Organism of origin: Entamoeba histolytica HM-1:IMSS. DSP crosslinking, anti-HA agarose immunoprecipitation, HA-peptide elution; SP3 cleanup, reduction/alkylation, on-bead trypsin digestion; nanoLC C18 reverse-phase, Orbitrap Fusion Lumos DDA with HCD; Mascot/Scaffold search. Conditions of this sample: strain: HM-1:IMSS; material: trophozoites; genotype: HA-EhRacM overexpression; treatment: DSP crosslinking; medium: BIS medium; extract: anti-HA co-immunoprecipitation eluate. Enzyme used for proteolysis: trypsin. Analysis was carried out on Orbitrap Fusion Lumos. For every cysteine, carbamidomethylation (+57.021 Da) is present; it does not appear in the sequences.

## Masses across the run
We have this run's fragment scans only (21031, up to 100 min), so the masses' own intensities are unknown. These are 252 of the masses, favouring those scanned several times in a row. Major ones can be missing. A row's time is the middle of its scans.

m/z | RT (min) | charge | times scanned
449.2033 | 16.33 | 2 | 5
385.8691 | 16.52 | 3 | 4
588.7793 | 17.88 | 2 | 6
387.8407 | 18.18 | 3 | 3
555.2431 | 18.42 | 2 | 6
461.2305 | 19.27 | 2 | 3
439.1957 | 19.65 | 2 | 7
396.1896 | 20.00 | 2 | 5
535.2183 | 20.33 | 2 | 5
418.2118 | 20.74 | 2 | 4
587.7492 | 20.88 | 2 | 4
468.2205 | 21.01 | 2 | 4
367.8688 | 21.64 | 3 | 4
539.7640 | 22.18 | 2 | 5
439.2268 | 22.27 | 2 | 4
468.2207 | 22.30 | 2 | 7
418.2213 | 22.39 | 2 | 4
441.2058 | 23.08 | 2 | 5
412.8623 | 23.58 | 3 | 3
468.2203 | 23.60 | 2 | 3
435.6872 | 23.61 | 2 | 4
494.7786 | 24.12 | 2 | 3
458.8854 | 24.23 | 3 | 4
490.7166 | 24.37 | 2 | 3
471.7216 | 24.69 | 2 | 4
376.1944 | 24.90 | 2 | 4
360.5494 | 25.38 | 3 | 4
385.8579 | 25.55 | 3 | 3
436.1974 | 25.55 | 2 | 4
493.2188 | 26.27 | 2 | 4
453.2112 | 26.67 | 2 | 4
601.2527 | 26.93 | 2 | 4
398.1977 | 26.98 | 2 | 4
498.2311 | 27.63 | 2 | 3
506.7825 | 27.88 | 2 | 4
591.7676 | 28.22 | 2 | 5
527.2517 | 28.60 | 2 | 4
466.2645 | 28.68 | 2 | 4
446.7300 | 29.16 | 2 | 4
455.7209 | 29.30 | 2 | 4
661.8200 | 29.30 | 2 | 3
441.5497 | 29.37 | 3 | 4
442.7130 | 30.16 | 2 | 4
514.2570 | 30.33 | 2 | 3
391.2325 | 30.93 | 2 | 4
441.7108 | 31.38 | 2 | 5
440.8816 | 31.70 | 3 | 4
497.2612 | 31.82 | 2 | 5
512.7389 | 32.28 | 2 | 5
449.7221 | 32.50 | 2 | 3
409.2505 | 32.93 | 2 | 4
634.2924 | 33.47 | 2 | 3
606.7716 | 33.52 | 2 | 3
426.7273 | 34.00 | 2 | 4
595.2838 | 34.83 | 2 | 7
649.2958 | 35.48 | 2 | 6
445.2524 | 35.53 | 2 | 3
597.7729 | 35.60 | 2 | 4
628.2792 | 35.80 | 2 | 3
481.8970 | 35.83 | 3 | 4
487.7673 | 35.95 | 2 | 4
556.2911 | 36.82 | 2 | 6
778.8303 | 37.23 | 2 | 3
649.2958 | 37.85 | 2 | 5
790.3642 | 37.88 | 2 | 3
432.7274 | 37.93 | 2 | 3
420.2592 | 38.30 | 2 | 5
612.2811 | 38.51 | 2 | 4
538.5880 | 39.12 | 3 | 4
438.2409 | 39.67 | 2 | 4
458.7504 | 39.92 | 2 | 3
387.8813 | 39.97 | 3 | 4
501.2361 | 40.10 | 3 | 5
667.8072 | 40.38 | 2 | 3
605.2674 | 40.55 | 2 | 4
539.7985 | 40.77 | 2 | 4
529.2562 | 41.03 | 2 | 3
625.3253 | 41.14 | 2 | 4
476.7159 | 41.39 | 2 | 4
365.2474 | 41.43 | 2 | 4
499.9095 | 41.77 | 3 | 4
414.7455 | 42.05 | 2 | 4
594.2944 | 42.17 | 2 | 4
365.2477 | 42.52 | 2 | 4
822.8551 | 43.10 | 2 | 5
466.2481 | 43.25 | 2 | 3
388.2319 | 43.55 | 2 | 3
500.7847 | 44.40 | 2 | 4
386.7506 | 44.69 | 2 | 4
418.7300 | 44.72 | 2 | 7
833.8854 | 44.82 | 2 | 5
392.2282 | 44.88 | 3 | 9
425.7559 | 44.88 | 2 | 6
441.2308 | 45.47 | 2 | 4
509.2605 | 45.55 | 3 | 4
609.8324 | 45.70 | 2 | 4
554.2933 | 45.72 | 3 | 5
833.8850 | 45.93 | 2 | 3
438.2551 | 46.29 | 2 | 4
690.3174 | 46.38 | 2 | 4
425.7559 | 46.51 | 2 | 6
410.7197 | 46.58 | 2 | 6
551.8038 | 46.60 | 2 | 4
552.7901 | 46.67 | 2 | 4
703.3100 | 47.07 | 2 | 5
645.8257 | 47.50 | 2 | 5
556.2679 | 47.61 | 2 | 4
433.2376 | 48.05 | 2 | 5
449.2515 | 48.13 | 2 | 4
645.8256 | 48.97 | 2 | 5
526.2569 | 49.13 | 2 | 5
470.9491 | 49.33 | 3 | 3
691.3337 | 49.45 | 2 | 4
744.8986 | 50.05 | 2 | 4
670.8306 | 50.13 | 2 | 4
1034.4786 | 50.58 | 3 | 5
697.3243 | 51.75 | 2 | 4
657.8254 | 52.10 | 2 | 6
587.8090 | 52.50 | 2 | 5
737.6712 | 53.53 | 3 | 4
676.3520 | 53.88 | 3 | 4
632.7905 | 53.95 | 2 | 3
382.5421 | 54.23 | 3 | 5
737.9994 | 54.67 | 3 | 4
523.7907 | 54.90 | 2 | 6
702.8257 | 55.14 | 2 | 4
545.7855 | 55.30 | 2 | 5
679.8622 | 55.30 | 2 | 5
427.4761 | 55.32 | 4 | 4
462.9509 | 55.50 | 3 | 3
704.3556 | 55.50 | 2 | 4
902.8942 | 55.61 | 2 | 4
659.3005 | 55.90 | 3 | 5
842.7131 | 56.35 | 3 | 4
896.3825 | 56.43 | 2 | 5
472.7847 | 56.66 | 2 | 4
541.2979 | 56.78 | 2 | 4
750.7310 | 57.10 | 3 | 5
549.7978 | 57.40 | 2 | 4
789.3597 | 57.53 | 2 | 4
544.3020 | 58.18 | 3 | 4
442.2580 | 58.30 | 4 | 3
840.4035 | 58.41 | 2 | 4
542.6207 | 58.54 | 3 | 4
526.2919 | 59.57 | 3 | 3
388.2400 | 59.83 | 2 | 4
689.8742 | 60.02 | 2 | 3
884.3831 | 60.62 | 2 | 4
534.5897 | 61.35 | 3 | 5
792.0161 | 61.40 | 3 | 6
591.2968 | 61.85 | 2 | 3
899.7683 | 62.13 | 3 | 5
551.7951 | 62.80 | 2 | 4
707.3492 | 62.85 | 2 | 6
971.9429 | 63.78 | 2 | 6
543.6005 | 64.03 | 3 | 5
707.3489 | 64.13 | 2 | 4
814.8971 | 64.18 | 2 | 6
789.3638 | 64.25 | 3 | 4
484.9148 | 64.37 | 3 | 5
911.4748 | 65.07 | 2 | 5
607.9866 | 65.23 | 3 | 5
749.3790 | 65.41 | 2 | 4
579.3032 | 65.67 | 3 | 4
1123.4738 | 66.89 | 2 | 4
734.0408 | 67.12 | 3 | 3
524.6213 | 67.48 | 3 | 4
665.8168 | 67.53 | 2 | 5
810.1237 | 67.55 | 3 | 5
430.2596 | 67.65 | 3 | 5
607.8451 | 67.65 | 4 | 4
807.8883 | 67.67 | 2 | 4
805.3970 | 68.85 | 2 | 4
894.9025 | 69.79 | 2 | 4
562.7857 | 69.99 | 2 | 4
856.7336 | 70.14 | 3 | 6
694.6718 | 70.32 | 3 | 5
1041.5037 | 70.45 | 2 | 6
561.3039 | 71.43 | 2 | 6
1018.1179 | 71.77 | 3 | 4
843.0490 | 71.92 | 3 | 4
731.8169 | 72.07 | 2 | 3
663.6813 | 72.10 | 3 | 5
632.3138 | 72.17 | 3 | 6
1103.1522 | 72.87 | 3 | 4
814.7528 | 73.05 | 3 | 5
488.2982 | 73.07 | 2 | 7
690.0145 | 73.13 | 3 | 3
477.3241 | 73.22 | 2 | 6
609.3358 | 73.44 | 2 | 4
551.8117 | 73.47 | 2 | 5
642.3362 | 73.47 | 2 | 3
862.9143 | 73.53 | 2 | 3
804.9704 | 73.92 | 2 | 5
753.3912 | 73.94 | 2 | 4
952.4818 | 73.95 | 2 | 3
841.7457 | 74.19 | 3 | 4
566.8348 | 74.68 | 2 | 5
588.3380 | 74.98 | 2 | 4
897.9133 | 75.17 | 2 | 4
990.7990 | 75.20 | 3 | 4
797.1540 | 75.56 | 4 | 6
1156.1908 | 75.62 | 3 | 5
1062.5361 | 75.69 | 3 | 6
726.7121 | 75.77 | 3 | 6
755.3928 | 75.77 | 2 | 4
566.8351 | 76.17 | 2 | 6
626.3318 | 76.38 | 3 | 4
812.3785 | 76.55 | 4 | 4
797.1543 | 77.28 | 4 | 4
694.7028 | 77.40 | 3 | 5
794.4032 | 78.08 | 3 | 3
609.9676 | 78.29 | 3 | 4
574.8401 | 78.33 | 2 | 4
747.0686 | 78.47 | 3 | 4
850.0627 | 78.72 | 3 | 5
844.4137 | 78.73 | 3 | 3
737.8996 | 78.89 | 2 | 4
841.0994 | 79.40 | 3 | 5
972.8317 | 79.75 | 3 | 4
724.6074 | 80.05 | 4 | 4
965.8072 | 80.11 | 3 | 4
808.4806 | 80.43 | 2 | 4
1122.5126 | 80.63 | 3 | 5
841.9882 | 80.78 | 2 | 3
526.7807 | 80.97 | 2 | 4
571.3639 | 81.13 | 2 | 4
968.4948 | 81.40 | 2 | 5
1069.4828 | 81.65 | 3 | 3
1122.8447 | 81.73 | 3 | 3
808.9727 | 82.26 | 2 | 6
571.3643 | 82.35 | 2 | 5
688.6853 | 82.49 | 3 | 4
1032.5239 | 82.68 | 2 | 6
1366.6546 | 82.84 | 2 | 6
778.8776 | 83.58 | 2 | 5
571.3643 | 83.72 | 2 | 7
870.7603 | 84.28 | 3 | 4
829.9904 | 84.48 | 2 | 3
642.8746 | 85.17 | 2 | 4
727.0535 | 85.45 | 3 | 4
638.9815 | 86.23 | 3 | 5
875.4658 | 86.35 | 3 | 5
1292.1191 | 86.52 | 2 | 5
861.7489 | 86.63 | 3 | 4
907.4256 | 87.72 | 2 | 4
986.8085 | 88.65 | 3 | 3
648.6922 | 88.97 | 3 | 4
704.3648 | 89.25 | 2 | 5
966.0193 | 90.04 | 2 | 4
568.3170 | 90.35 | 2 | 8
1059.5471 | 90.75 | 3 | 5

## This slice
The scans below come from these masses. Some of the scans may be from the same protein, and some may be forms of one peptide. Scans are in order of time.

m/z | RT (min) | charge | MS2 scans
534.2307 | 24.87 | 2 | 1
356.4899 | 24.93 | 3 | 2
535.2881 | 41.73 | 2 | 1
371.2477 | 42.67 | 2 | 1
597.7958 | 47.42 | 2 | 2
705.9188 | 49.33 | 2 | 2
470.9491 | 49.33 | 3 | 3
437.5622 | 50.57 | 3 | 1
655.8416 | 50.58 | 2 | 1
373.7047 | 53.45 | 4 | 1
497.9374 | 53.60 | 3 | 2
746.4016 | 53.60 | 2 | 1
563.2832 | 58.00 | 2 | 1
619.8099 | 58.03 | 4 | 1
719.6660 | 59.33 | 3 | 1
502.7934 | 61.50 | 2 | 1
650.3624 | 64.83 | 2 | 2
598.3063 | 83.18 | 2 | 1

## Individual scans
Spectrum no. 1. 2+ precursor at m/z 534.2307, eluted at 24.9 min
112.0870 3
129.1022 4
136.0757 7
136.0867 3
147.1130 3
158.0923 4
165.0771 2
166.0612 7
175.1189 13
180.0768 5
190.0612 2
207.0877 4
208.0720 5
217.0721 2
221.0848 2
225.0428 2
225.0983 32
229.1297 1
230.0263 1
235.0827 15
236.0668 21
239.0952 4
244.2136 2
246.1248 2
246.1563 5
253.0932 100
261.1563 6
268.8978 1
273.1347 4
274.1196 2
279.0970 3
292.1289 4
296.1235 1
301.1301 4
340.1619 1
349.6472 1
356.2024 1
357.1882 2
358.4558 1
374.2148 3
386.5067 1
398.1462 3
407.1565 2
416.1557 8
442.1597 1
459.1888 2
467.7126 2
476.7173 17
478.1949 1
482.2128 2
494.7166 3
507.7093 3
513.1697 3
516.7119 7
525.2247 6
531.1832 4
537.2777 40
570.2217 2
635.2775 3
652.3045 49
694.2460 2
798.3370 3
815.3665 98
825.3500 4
Call: DHYDYQAR
Certainty: confident, 99%
Alternatives: none close
Labelled peaks:
imm R-NH3 112.0870
imm Y 136.0757
y1-NH3 158.0923
y1 175.1189
a2 225.0983
y2-NH3 229.1297
b2-H2O 235.0827
y2 246.1563
b2 253.0932
internal HY-CO 273.1347
internal YD 279.0970
internal YQ 292.1289
internal HY 301.1301
y3-H2O 356.2024
y3-NH3 357.1882
y3 374.2148
b3-H2O 398.1462
internal DYQ 407.1565
b3 416.1557
internal YDY 442.1597
y7-H2O²⁺ 467.7126
y7²⁺ 476.7173
internal DYQA 478.1949
b4-H2O 513.1697
parent-H2O²⁺ 525.2247
b4 531.1832
y4 537.2777
internal YDYQ 570.2217
y5-NH3 635.2775
y5 652.3045
b5 694.2460
y6-NH3 798.3370
y6 815.3665

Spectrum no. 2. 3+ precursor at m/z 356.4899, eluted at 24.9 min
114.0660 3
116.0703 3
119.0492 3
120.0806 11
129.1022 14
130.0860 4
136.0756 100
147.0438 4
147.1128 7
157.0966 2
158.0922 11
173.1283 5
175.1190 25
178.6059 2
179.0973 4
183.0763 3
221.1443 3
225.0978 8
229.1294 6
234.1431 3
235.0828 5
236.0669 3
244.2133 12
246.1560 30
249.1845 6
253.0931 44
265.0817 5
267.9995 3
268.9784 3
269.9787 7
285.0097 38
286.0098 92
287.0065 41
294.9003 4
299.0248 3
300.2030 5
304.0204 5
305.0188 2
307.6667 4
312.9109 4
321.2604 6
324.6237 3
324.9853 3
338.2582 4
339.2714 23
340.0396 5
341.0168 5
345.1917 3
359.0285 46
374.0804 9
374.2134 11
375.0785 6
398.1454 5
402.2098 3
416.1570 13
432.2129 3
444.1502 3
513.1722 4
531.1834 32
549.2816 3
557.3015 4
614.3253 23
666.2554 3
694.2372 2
Same neutral mass as scan 1, at another charge and at about the same time. Shared peaks include scan 1's b2, b3, b4, y1, y2 and y3.
Call: DHYDYQAR
Certainty: confident, 99%
Alternatives: none close
Labelled peaks:
imm Y 136.0756
y1-NH3 158.0922
y1 175.1190
y3-NH3²⁺ 179.0973
a2 225.0978
y2-NH3 229.1294
b2-H2O 235.0828
y2 246.1560
b2 253.0931
y3 374.2134
b3-H2O 398.1454
b3 416.1570
b4-H2O 513.1722
b4 531.1834

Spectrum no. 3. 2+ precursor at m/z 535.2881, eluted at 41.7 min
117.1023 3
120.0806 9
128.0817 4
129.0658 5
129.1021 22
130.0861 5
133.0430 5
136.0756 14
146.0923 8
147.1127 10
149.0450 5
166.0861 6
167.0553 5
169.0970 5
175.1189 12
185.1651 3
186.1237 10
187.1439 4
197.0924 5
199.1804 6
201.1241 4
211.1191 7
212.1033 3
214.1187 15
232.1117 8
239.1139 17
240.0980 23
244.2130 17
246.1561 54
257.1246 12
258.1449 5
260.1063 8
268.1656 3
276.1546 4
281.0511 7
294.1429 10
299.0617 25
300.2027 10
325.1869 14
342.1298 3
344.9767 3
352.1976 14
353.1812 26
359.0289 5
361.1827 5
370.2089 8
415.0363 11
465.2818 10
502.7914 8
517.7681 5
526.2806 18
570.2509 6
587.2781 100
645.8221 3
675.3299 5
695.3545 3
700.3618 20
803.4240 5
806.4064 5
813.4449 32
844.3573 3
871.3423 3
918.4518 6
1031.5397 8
Call: QQLIPEDAR
Certainty: confident, 99%
Alternatives: none close
Labelled peaks:
y1 175.1189
b2-H2O 239.1139
b2-NH3 240.0980
y2 246.1561
b2 257.1246
y5²⁺ 294.1429
internal PED 342.1298
b3-H2O 352.1976
b3-NH3 353.1812
y3 361.1827
b3 370.2089
b4-H2O 465.2818
parent-H2O²⁺ 526.2806
y5-NH3 570.2509
y5 587.2781
y6 700.3618
b7-H2O 806.4064
y7 813.4449

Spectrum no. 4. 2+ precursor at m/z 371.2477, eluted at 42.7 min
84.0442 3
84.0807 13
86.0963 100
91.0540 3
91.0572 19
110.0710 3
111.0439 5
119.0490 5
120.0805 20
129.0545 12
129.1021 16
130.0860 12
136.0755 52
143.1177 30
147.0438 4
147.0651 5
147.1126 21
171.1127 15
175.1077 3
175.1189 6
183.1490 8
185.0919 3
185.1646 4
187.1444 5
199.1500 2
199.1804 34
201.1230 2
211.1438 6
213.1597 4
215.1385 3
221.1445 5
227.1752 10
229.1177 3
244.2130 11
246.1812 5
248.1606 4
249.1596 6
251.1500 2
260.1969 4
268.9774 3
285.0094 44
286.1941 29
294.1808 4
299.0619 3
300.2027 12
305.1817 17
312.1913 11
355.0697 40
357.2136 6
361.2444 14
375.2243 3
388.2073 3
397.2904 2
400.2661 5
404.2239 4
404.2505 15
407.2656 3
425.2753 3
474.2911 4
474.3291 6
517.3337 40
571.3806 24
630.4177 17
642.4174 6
Call: VAPITLK
Certainty: fairly confident, 95%
Alternatives: none close
Labelled peaks:
imm K-NH3 84.0807
imm L/I 86.0963
y1-H2O 129.1021
y1-NH3 130.0860
a2 143.1177
y1 147.1126
b2 171.1127
y2 260.1969
y5²⁺ 286.1941
internal PIT-H2O 294.1808
internal PIT 312.1913
y3 361.2444
internal PITL 425.2753
y4 474.3291
y5 571.3806
y6 642.4174

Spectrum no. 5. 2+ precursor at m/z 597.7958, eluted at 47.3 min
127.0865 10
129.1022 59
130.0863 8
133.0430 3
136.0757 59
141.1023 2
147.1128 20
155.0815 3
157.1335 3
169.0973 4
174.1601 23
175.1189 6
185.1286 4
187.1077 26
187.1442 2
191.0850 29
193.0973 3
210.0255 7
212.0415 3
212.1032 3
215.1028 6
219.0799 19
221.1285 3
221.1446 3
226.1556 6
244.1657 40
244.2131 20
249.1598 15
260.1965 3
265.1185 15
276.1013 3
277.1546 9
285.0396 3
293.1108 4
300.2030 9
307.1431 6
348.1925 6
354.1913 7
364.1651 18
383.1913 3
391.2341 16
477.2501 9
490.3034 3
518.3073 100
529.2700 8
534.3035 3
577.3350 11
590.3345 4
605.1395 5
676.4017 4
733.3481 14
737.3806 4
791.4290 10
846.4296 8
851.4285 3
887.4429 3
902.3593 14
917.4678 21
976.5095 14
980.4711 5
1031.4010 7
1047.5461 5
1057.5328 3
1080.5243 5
Call: M[Oxidation]AGQDVSVFPK
Certainty: confident, 99%
Alternatives: none close
Labelled peaks:
y1-H2O 129.1022
y1-NH3 130.0863
y1 147.1128
b2-CH4SO 155.0815
a2 191.0850
b3-CH4SO 212.1032
b2 219.0799
y2-H2O 226.1556
y2 244.1657
b3 276.1013
y3 391.2341
y4 490.3034
y5 577.3350
y6 676.4017
y7 791.4290
y9 976.5095
y10 1047.5461
Probably mixed in: IYAISENVER, charge 2, m/z 597.31; its peaks: y1 175.1189, b2 277.1546, b3 348.1925, y6 733.3481, y7 846.4296, y8 917.4678

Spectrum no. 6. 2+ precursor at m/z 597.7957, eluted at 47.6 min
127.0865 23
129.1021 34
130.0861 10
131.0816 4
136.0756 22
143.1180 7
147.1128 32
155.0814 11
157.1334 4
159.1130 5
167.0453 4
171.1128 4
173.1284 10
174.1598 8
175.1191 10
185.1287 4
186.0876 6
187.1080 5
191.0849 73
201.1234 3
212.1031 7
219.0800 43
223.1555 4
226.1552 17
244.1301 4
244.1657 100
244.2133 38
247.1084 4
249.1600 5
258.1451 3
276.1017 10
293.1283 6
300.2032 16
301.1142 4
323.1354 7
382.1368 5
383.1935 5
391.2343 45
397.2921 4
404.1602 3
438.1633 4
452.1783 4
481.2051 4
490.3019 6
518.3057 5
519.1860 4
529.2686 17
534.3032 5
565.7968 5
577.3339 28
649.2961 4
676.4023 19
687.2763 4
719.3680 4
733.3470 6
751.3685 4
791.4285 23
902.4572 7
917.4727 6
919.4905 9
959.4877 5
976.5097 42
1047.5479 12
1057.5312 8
The same precursor as scan 5 and at about the same time. Recurring here: scan 5's y2, y3, y4, y5, y6, y7, y9 and y10.
Call: M[Oxidation]AGQDVSVFPK
Certainty: confident, 99%
Alternatives: none close
Labelled peaks:
y1-H2O 129.1021
y1-NH3 130.0861
y1 147.1128
b2-CH4SO 155.0814
internal VS-CO 159.1130
internal GQ 186.0876
internal VS 187.1080
a2 191.0849
b3-CH4SO 212.1031
b2 219.0800
y2-H2O 226.1552
y2 244.1657
b3 276.1017
internal GQD 301.1142
y3 391.2343
b4 404.1602
y4 490.3019
b5 519.1860
parent-CH4SO²⁺ 565.7968
y5 577.3339
y6 676.4023
b7-H2O 687.2763
y7 791.4285
y8-NH3 902.4572
y8 919.4905
y9-NH3 959.4877
y9 976.5097
y10 1047.5479

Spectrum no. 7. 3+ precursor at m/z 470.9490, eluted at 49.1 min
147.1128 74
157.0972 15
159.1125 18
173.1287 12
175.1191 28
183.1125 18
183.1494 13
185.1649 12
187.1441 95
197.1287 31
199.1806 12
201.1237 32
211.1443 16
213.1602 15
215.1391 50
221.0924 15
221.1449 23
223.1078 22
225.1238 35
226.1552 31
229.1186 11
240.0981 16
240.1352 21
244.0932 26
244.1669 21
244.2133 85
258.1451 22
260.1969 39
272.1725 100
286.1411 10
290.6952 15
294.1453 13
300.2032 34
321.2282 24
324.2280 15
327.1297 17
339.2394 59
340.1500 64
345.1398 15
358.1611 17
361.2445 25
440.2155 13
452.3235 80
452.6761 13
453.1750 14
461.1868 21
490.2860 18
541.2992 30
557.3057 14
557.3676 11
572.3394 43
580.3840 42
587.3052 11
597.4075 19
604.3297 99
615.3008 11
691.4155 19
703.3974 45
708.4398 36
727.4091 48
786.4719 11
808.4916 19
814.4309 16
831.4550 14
Call: KPLLQQVNETIK
Certainty: confident, 99%
Alternatives: none close
Labelled peaks:
y1 147.1128
b2 226.1552
y2 260.1969
b5²⁺ 290.6952
b3-H2O 321.2282
internal PLL 324.2280
internal NET-H2O 327.1297
b3 339.2394
internal NET 345.1398
y3 361.2445
b4 452.3235
y4 490.2860
b5 580.3840
y5-NH3 587.3052
y5 604.3297
b6-NH3 691.4155
y6 703.3974
b6 708.4398
y7-NH3 814.4309
y7 831.4550

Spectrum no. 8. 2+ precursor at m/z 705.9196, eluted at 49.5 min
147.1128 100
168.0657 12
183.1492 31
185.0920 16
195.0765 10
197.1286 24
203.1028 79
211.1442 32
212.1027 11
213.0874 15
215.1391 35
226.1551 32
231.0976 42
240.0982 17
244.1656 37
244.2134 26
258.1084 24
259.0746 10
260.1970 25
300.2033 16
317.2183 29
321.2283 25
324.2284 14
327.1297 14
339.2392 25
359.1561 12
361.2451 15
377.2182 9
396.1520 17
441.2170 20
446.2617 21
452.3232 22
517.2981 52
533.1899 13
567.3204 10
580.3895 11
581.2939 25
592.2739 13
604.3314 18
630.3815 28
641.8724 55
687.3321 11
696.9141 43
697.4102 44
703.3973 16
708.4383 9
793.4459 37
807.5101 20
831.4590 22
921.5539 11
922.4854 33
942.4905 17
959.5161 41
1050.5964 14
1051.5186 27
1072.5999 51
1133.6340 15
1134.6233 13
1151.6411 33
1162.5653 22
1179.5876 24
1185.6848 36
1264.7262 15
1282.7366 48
Same neutral mass as scan 7, in a different charge state and at about the same time. Recurring here: scan 7's b4, b6, y1, y2, y3, y5, y6 and y7.
Call: KPLLQQVNETIK
Certainty: confident, 99%
Alternatives: none close
Labelled peaks:
y1 147.1128
internal PL-CO 183.1492
internal TI-H2O 197.1286
internal PL 211.1442
internal TI 215.1391
b2 226.1551
y2 260.1970
b3-H2O 321.2283
internal PLL 324.2284
b3 339.2392
y3 361.2451
b4 452.3232
b10-H2O²⁺ 567.3204
y5 604.3314
y11²⁺ 641.8724
parent-H2O²⁺ 696.9141
parent-NH3²⁺ 697.4102
y6 703.3973
b6 708.4383
b7 807.5101
y7 831.4590
b8 921.5539
y8-NH3 942.4905
y8 959.5161
b9 1050.5964
y9 1072.5999
b10-H2O 1133.6340
b10-NH3 1134.6233
b10 1151.6411
y10 1185.6848
b11 1264.7262
y11 1282.7366
Probably mixed in: TEQEEYIAEGIK, charge 2, m/z 705.34; its peaks: b2 231.0976, y3 317.2183, b3 359.1561, y4 446.2617, y5 517.2981, y6 630.3815, y7 793.4459, y8 922.4854, y10 1179.5876

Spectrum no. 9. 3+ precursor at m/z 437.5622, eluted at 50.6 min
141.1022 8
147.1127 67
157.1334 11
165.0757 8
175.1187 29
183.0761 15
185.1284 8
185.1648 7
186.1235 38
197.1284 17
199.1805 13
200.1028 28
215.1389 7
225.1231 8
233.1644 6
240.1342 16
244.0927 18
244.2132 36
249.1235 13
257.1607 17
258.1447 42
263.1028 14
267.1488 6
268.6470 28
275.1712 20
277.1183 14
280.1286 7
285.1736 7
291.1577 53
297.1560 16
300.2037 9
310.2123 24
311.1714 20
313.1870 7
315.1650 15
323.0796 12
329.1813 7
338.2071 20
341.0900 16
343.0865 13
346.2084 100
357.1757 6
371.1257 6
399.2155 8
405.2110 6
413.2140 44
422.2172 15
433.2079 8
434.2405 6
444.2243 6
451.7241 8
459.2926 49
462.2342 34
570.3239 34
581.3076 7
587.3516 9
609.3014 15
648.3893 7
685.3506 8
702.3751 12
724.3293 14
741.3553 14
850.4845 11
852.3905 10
Call: GKEFFDQIAQK
Certainty: confident, 99%
Alternatives: none close
Labelled peaks:
y1 147.1127
internal IA-CO 157.1334
internal IA 185.1284
b2 186.1235
internal AQ 200.1028
internal DQ 244.0927
internal EF-CO 249.1235
y2-H2O 257.1607
y2-NH3 258.1447
internal FD 263.1028
y2 275.1712
internal EF 277.1183
b3-H2O 297.1560
internal QIA 313.1870
b3 315.1650
y3-NH3 329.1813
y3 346.2084
internal DQI 357.1757
internal KEF 405.2110
a4 434.2405
b4-H2O 444.2243
y4 459.2926
b4 462.2342
y5-NH3 570.3239
a5 581.3076
y5 587.3516
b5 609.3014
y6-NH3 685.3506
y6 702.3751
b6 724.3293
b7 852.3905

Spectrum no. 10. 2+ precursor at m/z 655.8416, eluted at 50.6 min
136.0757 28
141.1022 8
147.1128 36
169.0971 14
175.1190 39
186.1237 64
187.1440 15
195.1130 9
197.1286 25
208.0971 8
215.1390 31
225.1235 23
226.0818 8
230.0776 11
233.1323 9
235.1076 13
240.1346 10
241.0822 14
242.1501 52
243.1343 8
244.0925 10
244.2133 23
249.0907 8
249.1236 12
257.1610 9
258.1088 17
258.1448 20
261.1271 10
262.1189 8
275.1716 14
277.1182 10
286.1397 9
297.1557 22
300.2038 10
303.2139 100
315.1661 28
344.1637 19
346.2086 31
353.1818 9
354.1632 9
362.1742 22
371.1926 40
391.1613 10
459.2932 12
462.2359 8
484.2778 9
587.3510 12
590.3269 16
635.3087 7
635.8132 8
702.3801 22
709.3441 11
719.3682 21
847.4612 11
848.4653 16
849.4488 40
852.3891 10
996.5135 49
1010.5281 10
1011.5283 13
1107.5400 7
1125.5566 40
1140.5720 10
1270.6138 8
Same neutral mass as scan 9, at another charge and at about the same time. The peaks in common include that scan's b4, b7, y1, y2, y3, y4, y5 and y6.
Call: GKEFFDQIAQK
Certainty: confident, 99%
Alternatives: none close
Labelled peaks:
y1 147.1128
b2-NH3 169.0971
b2 186.1237
y2-H2O 257.1610
y2-NH3 258.1448
y2 275.1716
b3-H2O 297.1557
b3 315.1661
y3 346.2086
internal FDQ 391.1613
y4 459.2932
b4 462.2359
y5 587.3510
y6 702.3801
y7 849.4488
b7 852.3891
y8 996.5135
y9-H2O 1107.5400
y9 1125.5566

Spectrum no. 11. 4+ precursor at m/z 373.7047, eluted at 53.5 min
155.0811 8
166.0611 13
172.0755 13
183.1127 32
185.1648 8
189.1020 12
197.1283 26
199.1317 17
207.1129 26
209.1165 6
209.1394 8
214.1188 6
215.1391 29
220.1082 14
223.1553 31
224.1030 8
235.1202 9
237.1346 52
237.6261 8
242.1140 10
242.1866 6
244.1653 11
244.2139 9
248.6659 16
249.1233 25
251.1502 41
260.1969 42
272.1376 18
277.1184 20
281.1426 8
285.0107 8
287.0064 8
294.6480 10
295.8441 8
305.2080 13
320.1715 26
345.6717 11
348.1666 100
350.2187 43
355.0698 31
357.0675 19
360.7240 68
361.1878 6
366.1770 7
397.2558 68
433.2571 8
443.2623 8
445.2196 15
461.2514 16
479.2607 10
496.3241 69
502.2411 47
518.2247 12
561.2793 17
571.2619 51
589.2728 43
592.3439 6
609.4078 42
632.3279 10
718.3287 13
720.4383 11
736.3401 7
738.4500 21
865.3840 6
Call: EVHPGSFEIVHIK
Certainty: confident, 99%
Alternatives: none close
Labelled peaks:
internal PG 155.0811
y3²⁺ 199.1317
internal VH-CO 209.1394
internal HI-CO 223.1553
internal PGS-H2O 224.1030
internal HP 235.1202
internal VH 237.1346
internal PGS 242.1140
y2-H2O 242.1866
y4²⁺ 248.6659
internal FE-CO 249.1233
internal HI 251.1502
y2 260.1969
internal FE 277.1184
y7³⁺ 295.8441
y5²⁺ 305.2080
b3-H2O 348.1666
internal IVH 350.2187
y6-H2O²⁺ 360.7240
b3 366.1770
y3 397.2558
y7²⁺ 443.2623
b4-H2O 445.2196
internal EIVH 479.2607
y4 496.3241
b5-H2O 502.2411
internal PGSFE 518.2247
b6-H2O 589.2728
y5 609.4078
y6-H2O 720.4383
b7-H2O 736.3401
y6 738.4500
b8-H2O 865.3840

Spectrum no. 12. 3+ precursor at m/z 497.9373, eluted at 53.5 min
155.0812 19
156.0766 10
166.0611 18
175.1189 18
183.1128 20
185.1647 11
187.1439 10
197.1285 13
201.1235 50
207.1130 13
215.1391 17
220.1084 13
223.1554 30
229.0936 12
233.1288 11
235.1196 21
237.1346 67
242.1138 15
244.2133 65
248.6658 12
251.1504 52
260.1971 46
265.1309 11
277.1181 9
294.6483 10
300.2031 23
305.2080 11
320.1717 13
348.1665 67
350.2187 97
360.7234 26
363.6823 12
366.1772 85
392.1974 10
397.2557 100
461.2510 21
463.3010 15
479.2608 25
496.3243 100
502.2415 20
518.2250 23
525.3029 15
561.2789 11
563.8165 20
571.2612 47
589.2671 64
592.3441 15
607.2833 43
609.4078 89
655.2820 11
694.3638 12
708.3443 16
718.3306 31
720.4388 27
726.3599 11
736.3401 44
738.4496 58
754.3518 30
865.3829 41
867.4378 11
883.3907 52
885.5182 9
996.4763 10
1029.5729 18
Same neutral mass as scan 11, in a different charge state and at about the same time. The peaks in common include scan 11's b3, y2, y3, y4, y4²⁺, y5, y5²⁺ and y6.
Call: EVHPGSFEIVHIK
Certainty: confident, 99%
Alternatives: none close
Labelled peaks:
internal PG 155.0812
a2 201.1235
internal HI-CO 223.1554
internal HP 235.1196
internal VH 237.1346
internal PGS 242.1138
y4²⁺ 248.6658
internal HI 251.1504
y2 260.1971
internal FE 277.1181
y5²⁺ 305.2080
b3-H2O 348.1665
internal IVH 350.2187
y6-H2O²⁺ 360.7234
b3 366.1772
y3 397.2557
internal IVHI 463.3010
internal EIVH 479.2608
y4 496.3243
b5-H2O 502.2415
internal PGSFE 518.2250
y10²⁺ 563.8165
b6-H2O 589.2671
b6 607.2833
y5 609.4078
y6-H2O 720.4388
a7 726.3599
b7-H2O 736.3401
y6 738.4496
b7 754.3518
b8-H2O 865.3829
b8 883.3907
y7 885.5182
b9 996.4763
y9 1029.5729

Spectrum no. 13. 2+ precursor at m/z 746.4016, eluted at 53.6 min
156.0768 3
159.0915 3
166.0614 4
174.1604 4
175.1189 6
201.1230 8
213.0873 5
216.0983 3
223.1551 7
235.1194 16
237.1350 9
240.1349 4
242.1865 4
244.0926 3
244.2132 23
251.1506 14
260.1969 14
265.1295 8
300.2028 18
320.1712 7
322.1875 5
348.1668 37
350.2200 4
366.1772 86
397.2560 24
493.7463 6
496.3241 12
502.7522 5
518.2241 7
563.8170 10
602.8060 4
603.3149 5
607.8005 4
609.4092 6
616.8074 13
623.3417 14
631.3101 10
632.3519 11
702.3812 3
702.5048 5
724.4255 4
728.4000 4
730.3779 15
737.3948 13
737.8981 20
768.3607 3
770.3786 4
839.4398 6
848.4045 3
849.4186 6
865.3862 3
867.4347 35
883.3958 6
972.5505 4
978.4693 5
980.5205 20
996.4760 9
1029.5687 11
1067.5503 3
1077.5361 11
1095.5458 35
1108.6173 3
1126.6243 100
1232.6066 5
Same neutral mass as scan 11, in a different charge state and at about the same time. Shared peaks include that scan's b3, y2, y3, y4 and y5.
Call: EVHPGSFEIVHIK
Certainty: confident, 99%
Alternatives: none close
Labelled peaks:
a2 201.1230
internal HI-CO 223.1551
internal HP 235.1194
internal VH 237.1350
y2-H2O 242.1865
internal HI 251.1506
y2 260.1969
b3-H2O 348.1668
internal IVH 350.2200
b3 366.1772
y3 397.2560
y4 496.3241
internal PGSFE 518.2241
y10²⁺ 563.8170
b11-H2O²⁺ 607.8005
y5 609.4092
b11²⁺ 616.8074
y11-H2O²⁺ 623.3417
internal PGSFEI 631.3101
y11²⁺ 632.3519
parent-H2O²⁺ 737.3948
parent-H2O²⁺ iso1 737.8981
b8-H2O 865.3862
b8 883.3958
y8 972.5505
b9-H2O 978.4693
b9 996.4760
y9 1029.5687
a10 1067.5503
b10-H2O 1077.5361
b10 1095.5458
y10-H2O 1108.6173
y10 1126.6243
b11 1232.6066

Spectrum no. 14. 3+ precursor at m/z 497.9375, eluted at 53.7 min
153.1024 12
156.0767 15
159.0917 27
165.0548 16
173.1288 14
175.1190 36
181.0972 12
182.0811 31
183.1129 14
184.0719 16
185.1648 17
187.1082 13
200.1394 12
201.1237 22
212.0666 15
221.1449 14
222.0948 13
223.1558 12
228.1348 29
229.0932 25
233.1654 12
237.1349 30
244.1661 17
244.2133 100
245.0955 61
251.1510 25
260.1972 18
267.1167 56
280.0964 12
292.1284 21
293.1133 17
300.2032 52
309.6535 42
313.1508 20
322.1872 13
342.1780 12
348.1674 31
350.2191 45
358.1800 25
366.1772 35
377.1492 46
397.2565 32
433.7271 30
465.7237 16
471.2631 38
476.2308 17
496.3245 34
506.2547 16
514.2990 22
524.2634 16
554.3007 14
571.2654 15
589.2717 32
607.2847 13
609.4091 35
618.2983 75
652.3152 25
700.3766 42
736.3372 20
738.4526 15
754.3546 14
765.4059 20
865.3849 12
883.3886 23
The same precursor as scan 12 and at about the same time. Shared peaks include that scan's b6, b7, b8, y2, y3, y4, y5 and y6.
Call: EVHPGSFEIVHIK
Certainty: confident, 99%
Alternatives: none close
Labelled peaks:
a2 201.1237
y2 260.1972
internal GSF 292.1284
b3-H2O 348.1674
internal IVH 350.2191
b3 366.1772
y3 397.2565
y4 496.3245
b6-H2O 589.2717
b6 607.2847
y5 609.4091
b7-H2O 736.3372
y6 738.4526
b7 754.3546
b8-H2O 865.3849
b8 883.3886

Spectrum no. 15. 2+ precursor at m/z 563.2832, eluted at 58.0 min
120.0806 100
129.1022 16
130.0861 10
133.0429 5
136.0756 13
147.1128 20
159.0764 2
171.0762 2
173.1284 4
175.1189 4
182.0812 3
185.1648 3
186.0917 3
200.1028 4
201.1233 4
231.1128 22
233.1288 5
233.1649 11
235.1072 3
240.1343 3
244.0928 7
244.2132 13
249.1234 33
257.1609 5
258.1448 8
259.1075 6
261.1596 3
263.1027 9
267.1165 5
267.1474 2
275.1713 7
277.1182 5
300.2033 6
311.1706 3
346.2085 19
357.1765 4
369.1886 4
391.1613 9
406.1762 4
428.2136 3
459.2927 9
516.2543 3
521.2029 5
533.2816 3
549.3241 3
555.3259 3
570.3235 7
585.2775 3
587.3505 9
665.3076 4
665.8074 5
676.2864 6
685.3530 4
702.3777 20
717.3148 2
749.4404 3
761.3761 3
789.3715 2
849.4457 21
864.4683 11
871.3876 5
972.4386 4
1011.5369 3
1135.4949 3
Against scan 9, this peptide measures about 185.11 Da lighter. Recurring here: that scan's y1, y2, y3, y4, y5 and y6. Moved by the same mass: scan 9's b4 to 277.1182 (b2 here).
Call: EFFDQIAQK
Certainty: confident, 99%
Alternatives: none close
Labelled peaks:
imm F 120.0806
y1-H2O 129.1022
y1-NH3 130.0861
y1 147.1128
internal AQ 200.1028
internal FD-CO 235.1072
internal DQ 244.0928
a2 249.1234
y2-H2O 257.1609
y2-NH3 258.1448
b2-H2O 259.1075
internal FD 263.1027
y2 275.1713
b2 277.1182
y3 346.2085
internal DQI 357.1765
internal FDQ 391.1613
b3-H2O 406.1762
internal DQIA 428.2136
y4 459.2927
b4-H2O 521.2029
y5-NH3 570.3235
y5 587.3505
y6-NH3 685.3530
y6 702.3777
y7 849.4457

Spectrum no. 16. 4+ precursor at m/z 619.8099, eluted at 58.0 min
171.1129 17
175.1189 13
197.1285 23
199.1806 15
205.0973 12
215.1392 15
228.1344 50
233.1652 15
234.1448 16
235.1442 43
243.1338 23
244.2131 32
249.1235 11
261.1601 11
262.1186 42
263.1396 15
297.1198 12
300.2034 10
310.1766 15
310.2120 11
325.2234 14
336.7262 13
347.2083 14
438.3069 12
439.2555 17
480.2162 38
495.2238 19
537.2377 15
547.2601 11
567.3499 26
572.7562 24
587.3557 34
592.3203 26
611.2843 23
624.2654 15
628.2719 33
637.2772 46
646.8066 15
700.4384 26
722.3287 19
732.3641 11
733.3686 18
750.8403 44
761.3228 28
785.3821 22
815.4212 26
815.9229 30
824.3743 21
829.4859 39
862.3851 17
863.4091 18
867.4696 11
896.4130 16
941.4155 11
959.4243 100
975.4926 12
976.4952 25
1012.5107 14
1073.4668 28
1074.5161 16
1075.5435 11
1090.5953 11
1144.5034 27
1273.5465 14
Call: YVKPVIEFGGIEANPTHETCSK
Certainty: confident, 99%
Alternatives: none close
Labelled peaks:
internal GI 171.1129
internal PV 197.1285
internal FG 205.0973
internal IE-CO 215.1392
internal GGI 228.1344
y2 234.1448
a2 235.1442
internal IE 243.1338
internal FGG 262.1186
b2 263.1396
internal PVI 310.2120
internal VKP 325.2234
internal KPVI 438.3069
internal PVIE 439.2555
y8²⁺ 480.2162
y4 495.2238
y9²⁺ 537.2377
y10²⁺ 572.7562
b5 587.3557
y5 624.2654
y11-H2O²⁺ 628.2719
y11²⁺ 637.2772
b6 700.4384
y13²⁺ 722.3287
y14²⁺ 750.8403
y6 761.3228
y15²⁺ 824.3743
b7 829.4859
y8-H2O 941.4155
y8 959.4243
y9 1073.4668
b10 1090.5953
y10 1144.5034
y11 1273.5465

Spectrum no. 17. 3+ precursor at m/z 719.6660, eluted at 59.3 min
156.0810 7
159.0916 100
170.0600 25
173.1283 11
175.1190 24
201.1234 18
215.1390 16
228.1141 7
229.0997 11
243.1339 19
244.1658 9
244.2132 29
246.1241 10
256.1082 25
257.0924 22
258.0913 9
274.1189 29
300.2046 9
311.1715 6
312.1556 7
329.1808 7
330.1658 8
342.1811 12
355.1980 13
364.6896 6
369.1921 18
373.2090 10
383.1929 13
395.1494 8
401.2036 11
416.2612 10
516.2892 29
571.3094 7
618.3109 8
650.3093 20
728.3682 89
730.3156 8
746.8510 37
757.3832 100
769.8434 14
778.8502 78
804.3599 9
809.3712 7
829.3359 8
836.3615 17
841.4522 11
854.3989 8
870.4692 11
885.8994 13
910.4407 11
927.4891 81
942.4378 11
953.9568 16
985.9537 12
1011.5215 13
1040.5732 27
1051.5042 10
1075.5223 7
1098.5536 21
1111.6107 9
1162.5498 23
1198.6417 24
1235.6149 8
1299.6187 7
Call: WSIVDPCHSM[Oxidation]SLPDNQVR
Certainty: confident, 99%
Alternatives: none close
Labelled peaks:
imm W 159.0916
internal SI-CO 173.1283
y1 175.1190
internal SI 201.1234
a2 246.1241
b2-H2O 256.1082
internal PC 258.0913
b2 274.1189
internal VDP 312.1556
y6²⁺ 364.6896
b3-H2O 369.1921
internal PCH 395.1494
y4 516.2892
y11-CH4SO²⁺ 618.3109
y11²⁺ 650.3093
y6 728.3682
y13-CH4SO²⁺ 746.8510
y13-H2O²⁺ 769.8434
y13²⁺ 778.8502
y14-CH4SO²⁺ 804.3599
y14²⁺ 836.3615
y7 841.4522
y15²⁺ 885.8994
y16-CH4SO²⁺ 910.4407
y16²⁺ 942.4378
y17-CH4SO²⁺ 953.9568
y17²⁺ 985.9537
y9-CH4SO 1011.5215
y9 1075.5223
y10-CH4SO 1098.5536
y10 1162.5498
y11-CH4SO 1235.6149
y11 1299.6187

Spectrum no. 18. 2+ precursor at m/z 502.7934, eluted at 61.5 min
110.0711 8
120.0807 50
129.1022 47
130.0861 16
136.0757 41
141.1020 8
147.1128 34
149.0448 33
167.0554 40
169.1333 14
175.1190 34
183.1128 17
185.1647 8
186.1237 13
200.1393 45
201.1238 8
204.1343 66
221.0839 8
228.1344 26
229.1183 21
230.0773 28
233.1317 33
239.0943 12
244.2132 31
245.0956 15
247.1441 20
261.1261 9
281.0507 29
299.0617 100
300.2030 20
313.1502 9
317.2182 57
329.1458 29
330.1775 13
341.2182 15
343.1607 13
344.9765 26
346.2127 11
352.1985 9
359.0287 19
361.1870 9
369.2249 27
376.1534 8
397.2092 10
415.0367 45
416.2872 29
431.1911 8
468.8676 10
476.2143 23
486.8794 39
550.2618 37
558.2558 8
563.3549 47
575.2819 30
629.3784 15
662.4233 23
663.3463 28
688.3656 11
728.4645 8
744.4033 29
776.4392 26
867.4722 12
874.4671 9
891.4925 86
Call: LN[Deamidated]NVFVIGK
Certainty: leaning, 75%
Alternatives: LNN[Deamidated]VFVIGK [doubtful, 20%]
Labelled peaks (top candidate):
imm F 120.0807
y1-H2O 129.1022
y1-NH3 130.0861
y1 147.1128
y2-H2O 186.1237
a2 201.1238
y2 204.1343
b2 229.1183
y3 317.2182
internal N[Deamidated]NV 329.1458
b3 343.1607
internal VFV 346.2127
internal NVF 361.1870
y4 416.2872
internal N[Deamidated]NVF 476.2143
y5 563.3549
y6 662.4233
b6 688.3656
y8-NH3 874.4671
y8 891.4925

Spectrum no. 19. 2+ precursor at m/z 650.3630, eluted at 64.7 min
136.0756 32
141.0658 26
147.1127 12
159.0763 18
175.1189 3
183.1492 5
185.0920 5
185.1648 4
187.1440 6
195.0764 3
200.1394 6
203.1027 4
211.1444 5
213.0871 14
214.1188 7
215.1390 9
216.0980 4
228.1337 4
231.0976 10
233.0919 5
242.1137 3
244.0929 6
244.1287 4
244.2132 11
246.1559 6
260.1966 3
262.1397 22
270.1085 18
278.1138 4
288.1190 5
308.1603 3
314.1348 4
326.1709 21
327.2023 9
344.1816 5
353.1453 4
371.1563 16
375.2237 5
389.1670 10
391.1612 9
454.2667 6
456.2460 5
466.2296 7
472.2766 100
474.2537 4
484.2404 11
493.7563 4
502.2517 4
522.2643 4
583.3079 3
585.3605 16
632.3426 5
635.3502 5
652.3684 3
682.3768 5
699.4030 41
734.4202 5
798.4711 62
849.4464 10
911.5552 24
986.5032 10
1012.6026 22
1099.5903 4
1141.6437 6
Call: GTETLVNLPLDK
Certainty: confident, 99%
Alternatives: none close
Labelled peaks:
b2-H2O 141.0658
y1 147.1127
b2 159.0763
internal LP-CO 183.1492
internal TL-CO 187.1440
internal NL-CO 200.1394
internal TE-CO 203.1027
internal LP 211.1444
internal TE-H2O 213.0871
internal VN 214.1188
internal TL 215.1390
internal NL 228.1337
internal TE 231.0976
y2-H2O 244.1287
y2 262.1397
b3-H2O 270.1085
b3 288.1190
internal PLD 326.1709
internal LVN 327.2023
internal ETL 344.1816
b4-H2O 371.1563
y3 375.2237
b4 389.1670
y4-H2O 454.2667
y4 472.2766
a5 474.2537
b5-H2O 484.2404
b5 502.2517
b6-H2O 583.3079
y5 585.3605
y6-NH3 682.3768
y6 699.4030
y7 798.4711
y8 911.5552
y9 1012.6026
y10 1141.6437
Probably mixed in: YNTNETELHDVLFEAR, charge 3, m/z 650.98; its peaks: y1 175.1189, y2 246.1559, b2 278.1138, y4 522.2643, y5 635.3502, y6 734.4202, y7 849.4464, y8 986.5032, y9 1099.5903

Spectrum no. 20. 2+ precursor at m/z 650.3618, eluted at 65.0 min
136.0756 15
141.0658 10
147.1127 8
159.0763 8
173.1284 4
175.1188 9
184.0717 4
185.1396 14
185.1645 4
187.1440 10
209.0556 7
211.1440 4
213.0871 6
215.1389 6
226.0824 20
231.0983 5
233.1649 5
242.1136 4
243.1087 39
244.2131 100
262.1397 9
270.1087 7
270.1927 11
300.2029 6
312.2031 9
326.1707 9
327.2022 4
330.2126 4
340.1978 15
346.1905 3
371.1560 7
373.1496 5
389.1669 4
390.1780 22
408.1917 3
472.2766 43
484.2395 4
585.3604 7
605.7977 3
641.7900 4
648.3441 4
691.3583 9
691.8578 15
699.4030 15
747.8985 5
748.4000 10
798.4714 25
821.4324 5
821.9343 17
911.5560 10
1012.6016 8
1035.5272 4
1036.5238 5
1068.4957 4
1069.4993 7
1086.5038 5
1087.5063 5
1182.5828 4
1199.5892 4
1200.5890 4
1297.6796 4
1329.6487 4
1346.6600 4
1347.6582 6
Same precursor as scan 19 and at about the same time. Recurring here: scan 19's y1, y2, y4, y5, y6, y7, y8 and y9.
Call: GTETLVNLPLDK
Certainty: confident, 99%
Alternatives: none close
Labelled peaks:
b2-H2O 141.0658
y1 147.1127
b2 159.0763
y2 262.1397
b3-H2O 270.1087
internal PLD 326.1707
internal LVN 327.2022
b4-H2O 371.1560
b4 389.1669
y4 472.2766
b5-H2O 484.2395
y5 585.3604
y6 699.4030
y7 798.4714
y8 911.5560
y9 1012.6016

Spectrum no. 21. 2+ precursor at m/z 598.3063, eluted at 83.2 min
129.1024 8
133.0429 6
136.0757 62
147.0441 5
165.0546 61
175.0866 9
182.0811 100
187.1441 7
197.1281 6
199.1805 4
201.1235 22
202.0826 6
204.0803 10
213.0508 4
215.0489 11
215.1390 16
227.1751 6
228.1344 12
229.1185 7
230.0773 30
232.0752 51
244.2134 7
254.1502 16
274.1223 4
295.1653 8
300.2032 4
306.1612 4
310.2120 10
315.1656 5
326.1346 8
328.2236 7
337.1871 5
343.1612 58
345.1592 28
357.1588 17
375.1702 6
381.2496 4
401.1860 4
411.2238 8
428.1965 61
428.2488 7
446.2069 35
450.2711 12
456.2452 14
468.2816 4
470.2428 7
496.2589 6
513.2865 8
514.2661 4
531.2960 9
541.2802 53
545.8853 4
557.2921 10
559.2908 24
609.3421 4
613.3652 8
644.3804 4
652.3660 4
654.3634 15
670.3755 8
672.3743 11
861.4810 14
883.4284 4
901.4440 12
Call: ACLTILNDIY
Certainty: confident, 99%
Alternatives: none close
Labelled peaks:
imm C(cam) 133.0429
imm Y 136.0757
y1 182.0811
internal LT-CO 187.1441
internal LT-H2O 197.1281
internal IL-CO 199.1805
internal DI-CO 201.1235
internal ND-CO 202.0826
a2 204.0803
internal LT 215.1390
internal IL 227.1751
internal LN 228.1344
internal DI 229.1185
internal ND 230.0773
b2 232.0752
internal CL 274.1223
y2 295.1653
internal LTI-H2O 310.2120
internal LTI 328.2236
internal LND 343.1612
b3 345.1592
internal CLT-H2O 357.1588
internal CLT 375.1702
b4-H2O 428.1965
b4 446.2069
internal ILND 456.2452
a5 531.2960
b5-H2O 541.2802
b5 559.2908
a6 644.3804
b6-H2O 654.3634
b6 672.3743
b8-H2O 883.4284
b8 901.4440

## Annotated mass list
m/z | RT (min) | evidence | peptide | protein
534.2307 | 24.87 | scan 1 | DHYDYQAR | Alcohol dehydrogenase, putative (C4M6R1)
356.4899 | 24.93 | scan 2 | DHYDYQAR | Alcohol dehydrogenase, putative (C4M6R1)
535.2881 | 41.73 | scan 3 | QQLIPEDAR | Alcohol dehydrogenase, putative (C4M6R1)
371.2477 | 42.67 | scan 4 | VAPITLK | Alcohol dehydrogenase, putative (C4M6R1)
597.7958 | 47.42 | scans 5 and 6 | M[Oxidation]AGQDVSVFPK | Alcohol dehydrogenase, putative (C4M6R1)
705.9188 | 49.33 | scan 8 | KPLLQQVNETIK | 40S ribosomal protein S4, putative (C4LYF4)
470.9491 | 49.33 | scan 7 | KPLLQQVNETIK | 40S ribosomal protein S4, putative (C4LYF4)
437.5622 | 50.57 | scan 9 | GKEFFDQIAQK | Alcohol dehydrogenase, putative (C4M6R1)
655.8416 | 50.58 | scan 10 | GKEFFDQIAQK | Alcohol dehydrogenase, putative (C4M6R1)
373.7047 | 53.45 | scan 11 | EVHPGSFEIVHIK | 40S ribosomal protein S4, putative (C4LYF4)
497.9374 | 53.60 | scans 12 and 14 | EVHPGSFEIVHIK | 40S ribosomal protein S4, putative (C4LYF4)
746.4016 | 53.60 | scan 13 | EVHPGSFEIVHIK | 40S ribosomal protein S4, putative (C4LYF4)
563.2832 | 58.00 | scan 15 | EFFDQIAQK | Alcohol dehydrogenase, putative (C4M6R1)
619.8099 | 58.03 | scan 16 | YVKPVIEFGGIEANPTHETCSK | Alcohol dehydrogenase, putative (C4M6R1)
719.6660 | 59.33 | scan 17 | WSIVDPCHSM[Oxidation]SLPDNQVR | Alcohol dehydrogenase, putative (C4M6R1)
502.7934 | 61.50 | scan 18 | LN[Deamidated]NVFVIGK (site uncertain) | 40S ribosomal protein S4, putative (C4LYF4)
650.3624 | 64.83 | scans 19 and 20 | GTETLVNLPLDK | 40S ribosomal protein S4, putative (C4LYF4)
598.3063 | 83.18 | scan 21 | ACLTILNDIY | Alcohol dehydrogenase, putative (C4M6R1)

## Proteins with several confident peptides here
- Scans 1, 2, 3, 4, 5, 6, 9, 10, 15, 16, 17 and 21: 9 peptides of Alcohol dehydrogenase, putative (EHI_088020, C4M6R1). These scans cover residues 25-33, 55-76, 163-191, 229-243, 347-357 and 373-382 of its 382 residues.
- Scans 7, 8, 11, 12, 13, 14, 18, 19 and 20: 4 peptides of 40S ribosomal protein S4, putative (EHI_003940, C4LYF4). These scans cover residues 199-211, 222-242 and 246-257 of its 326 residues.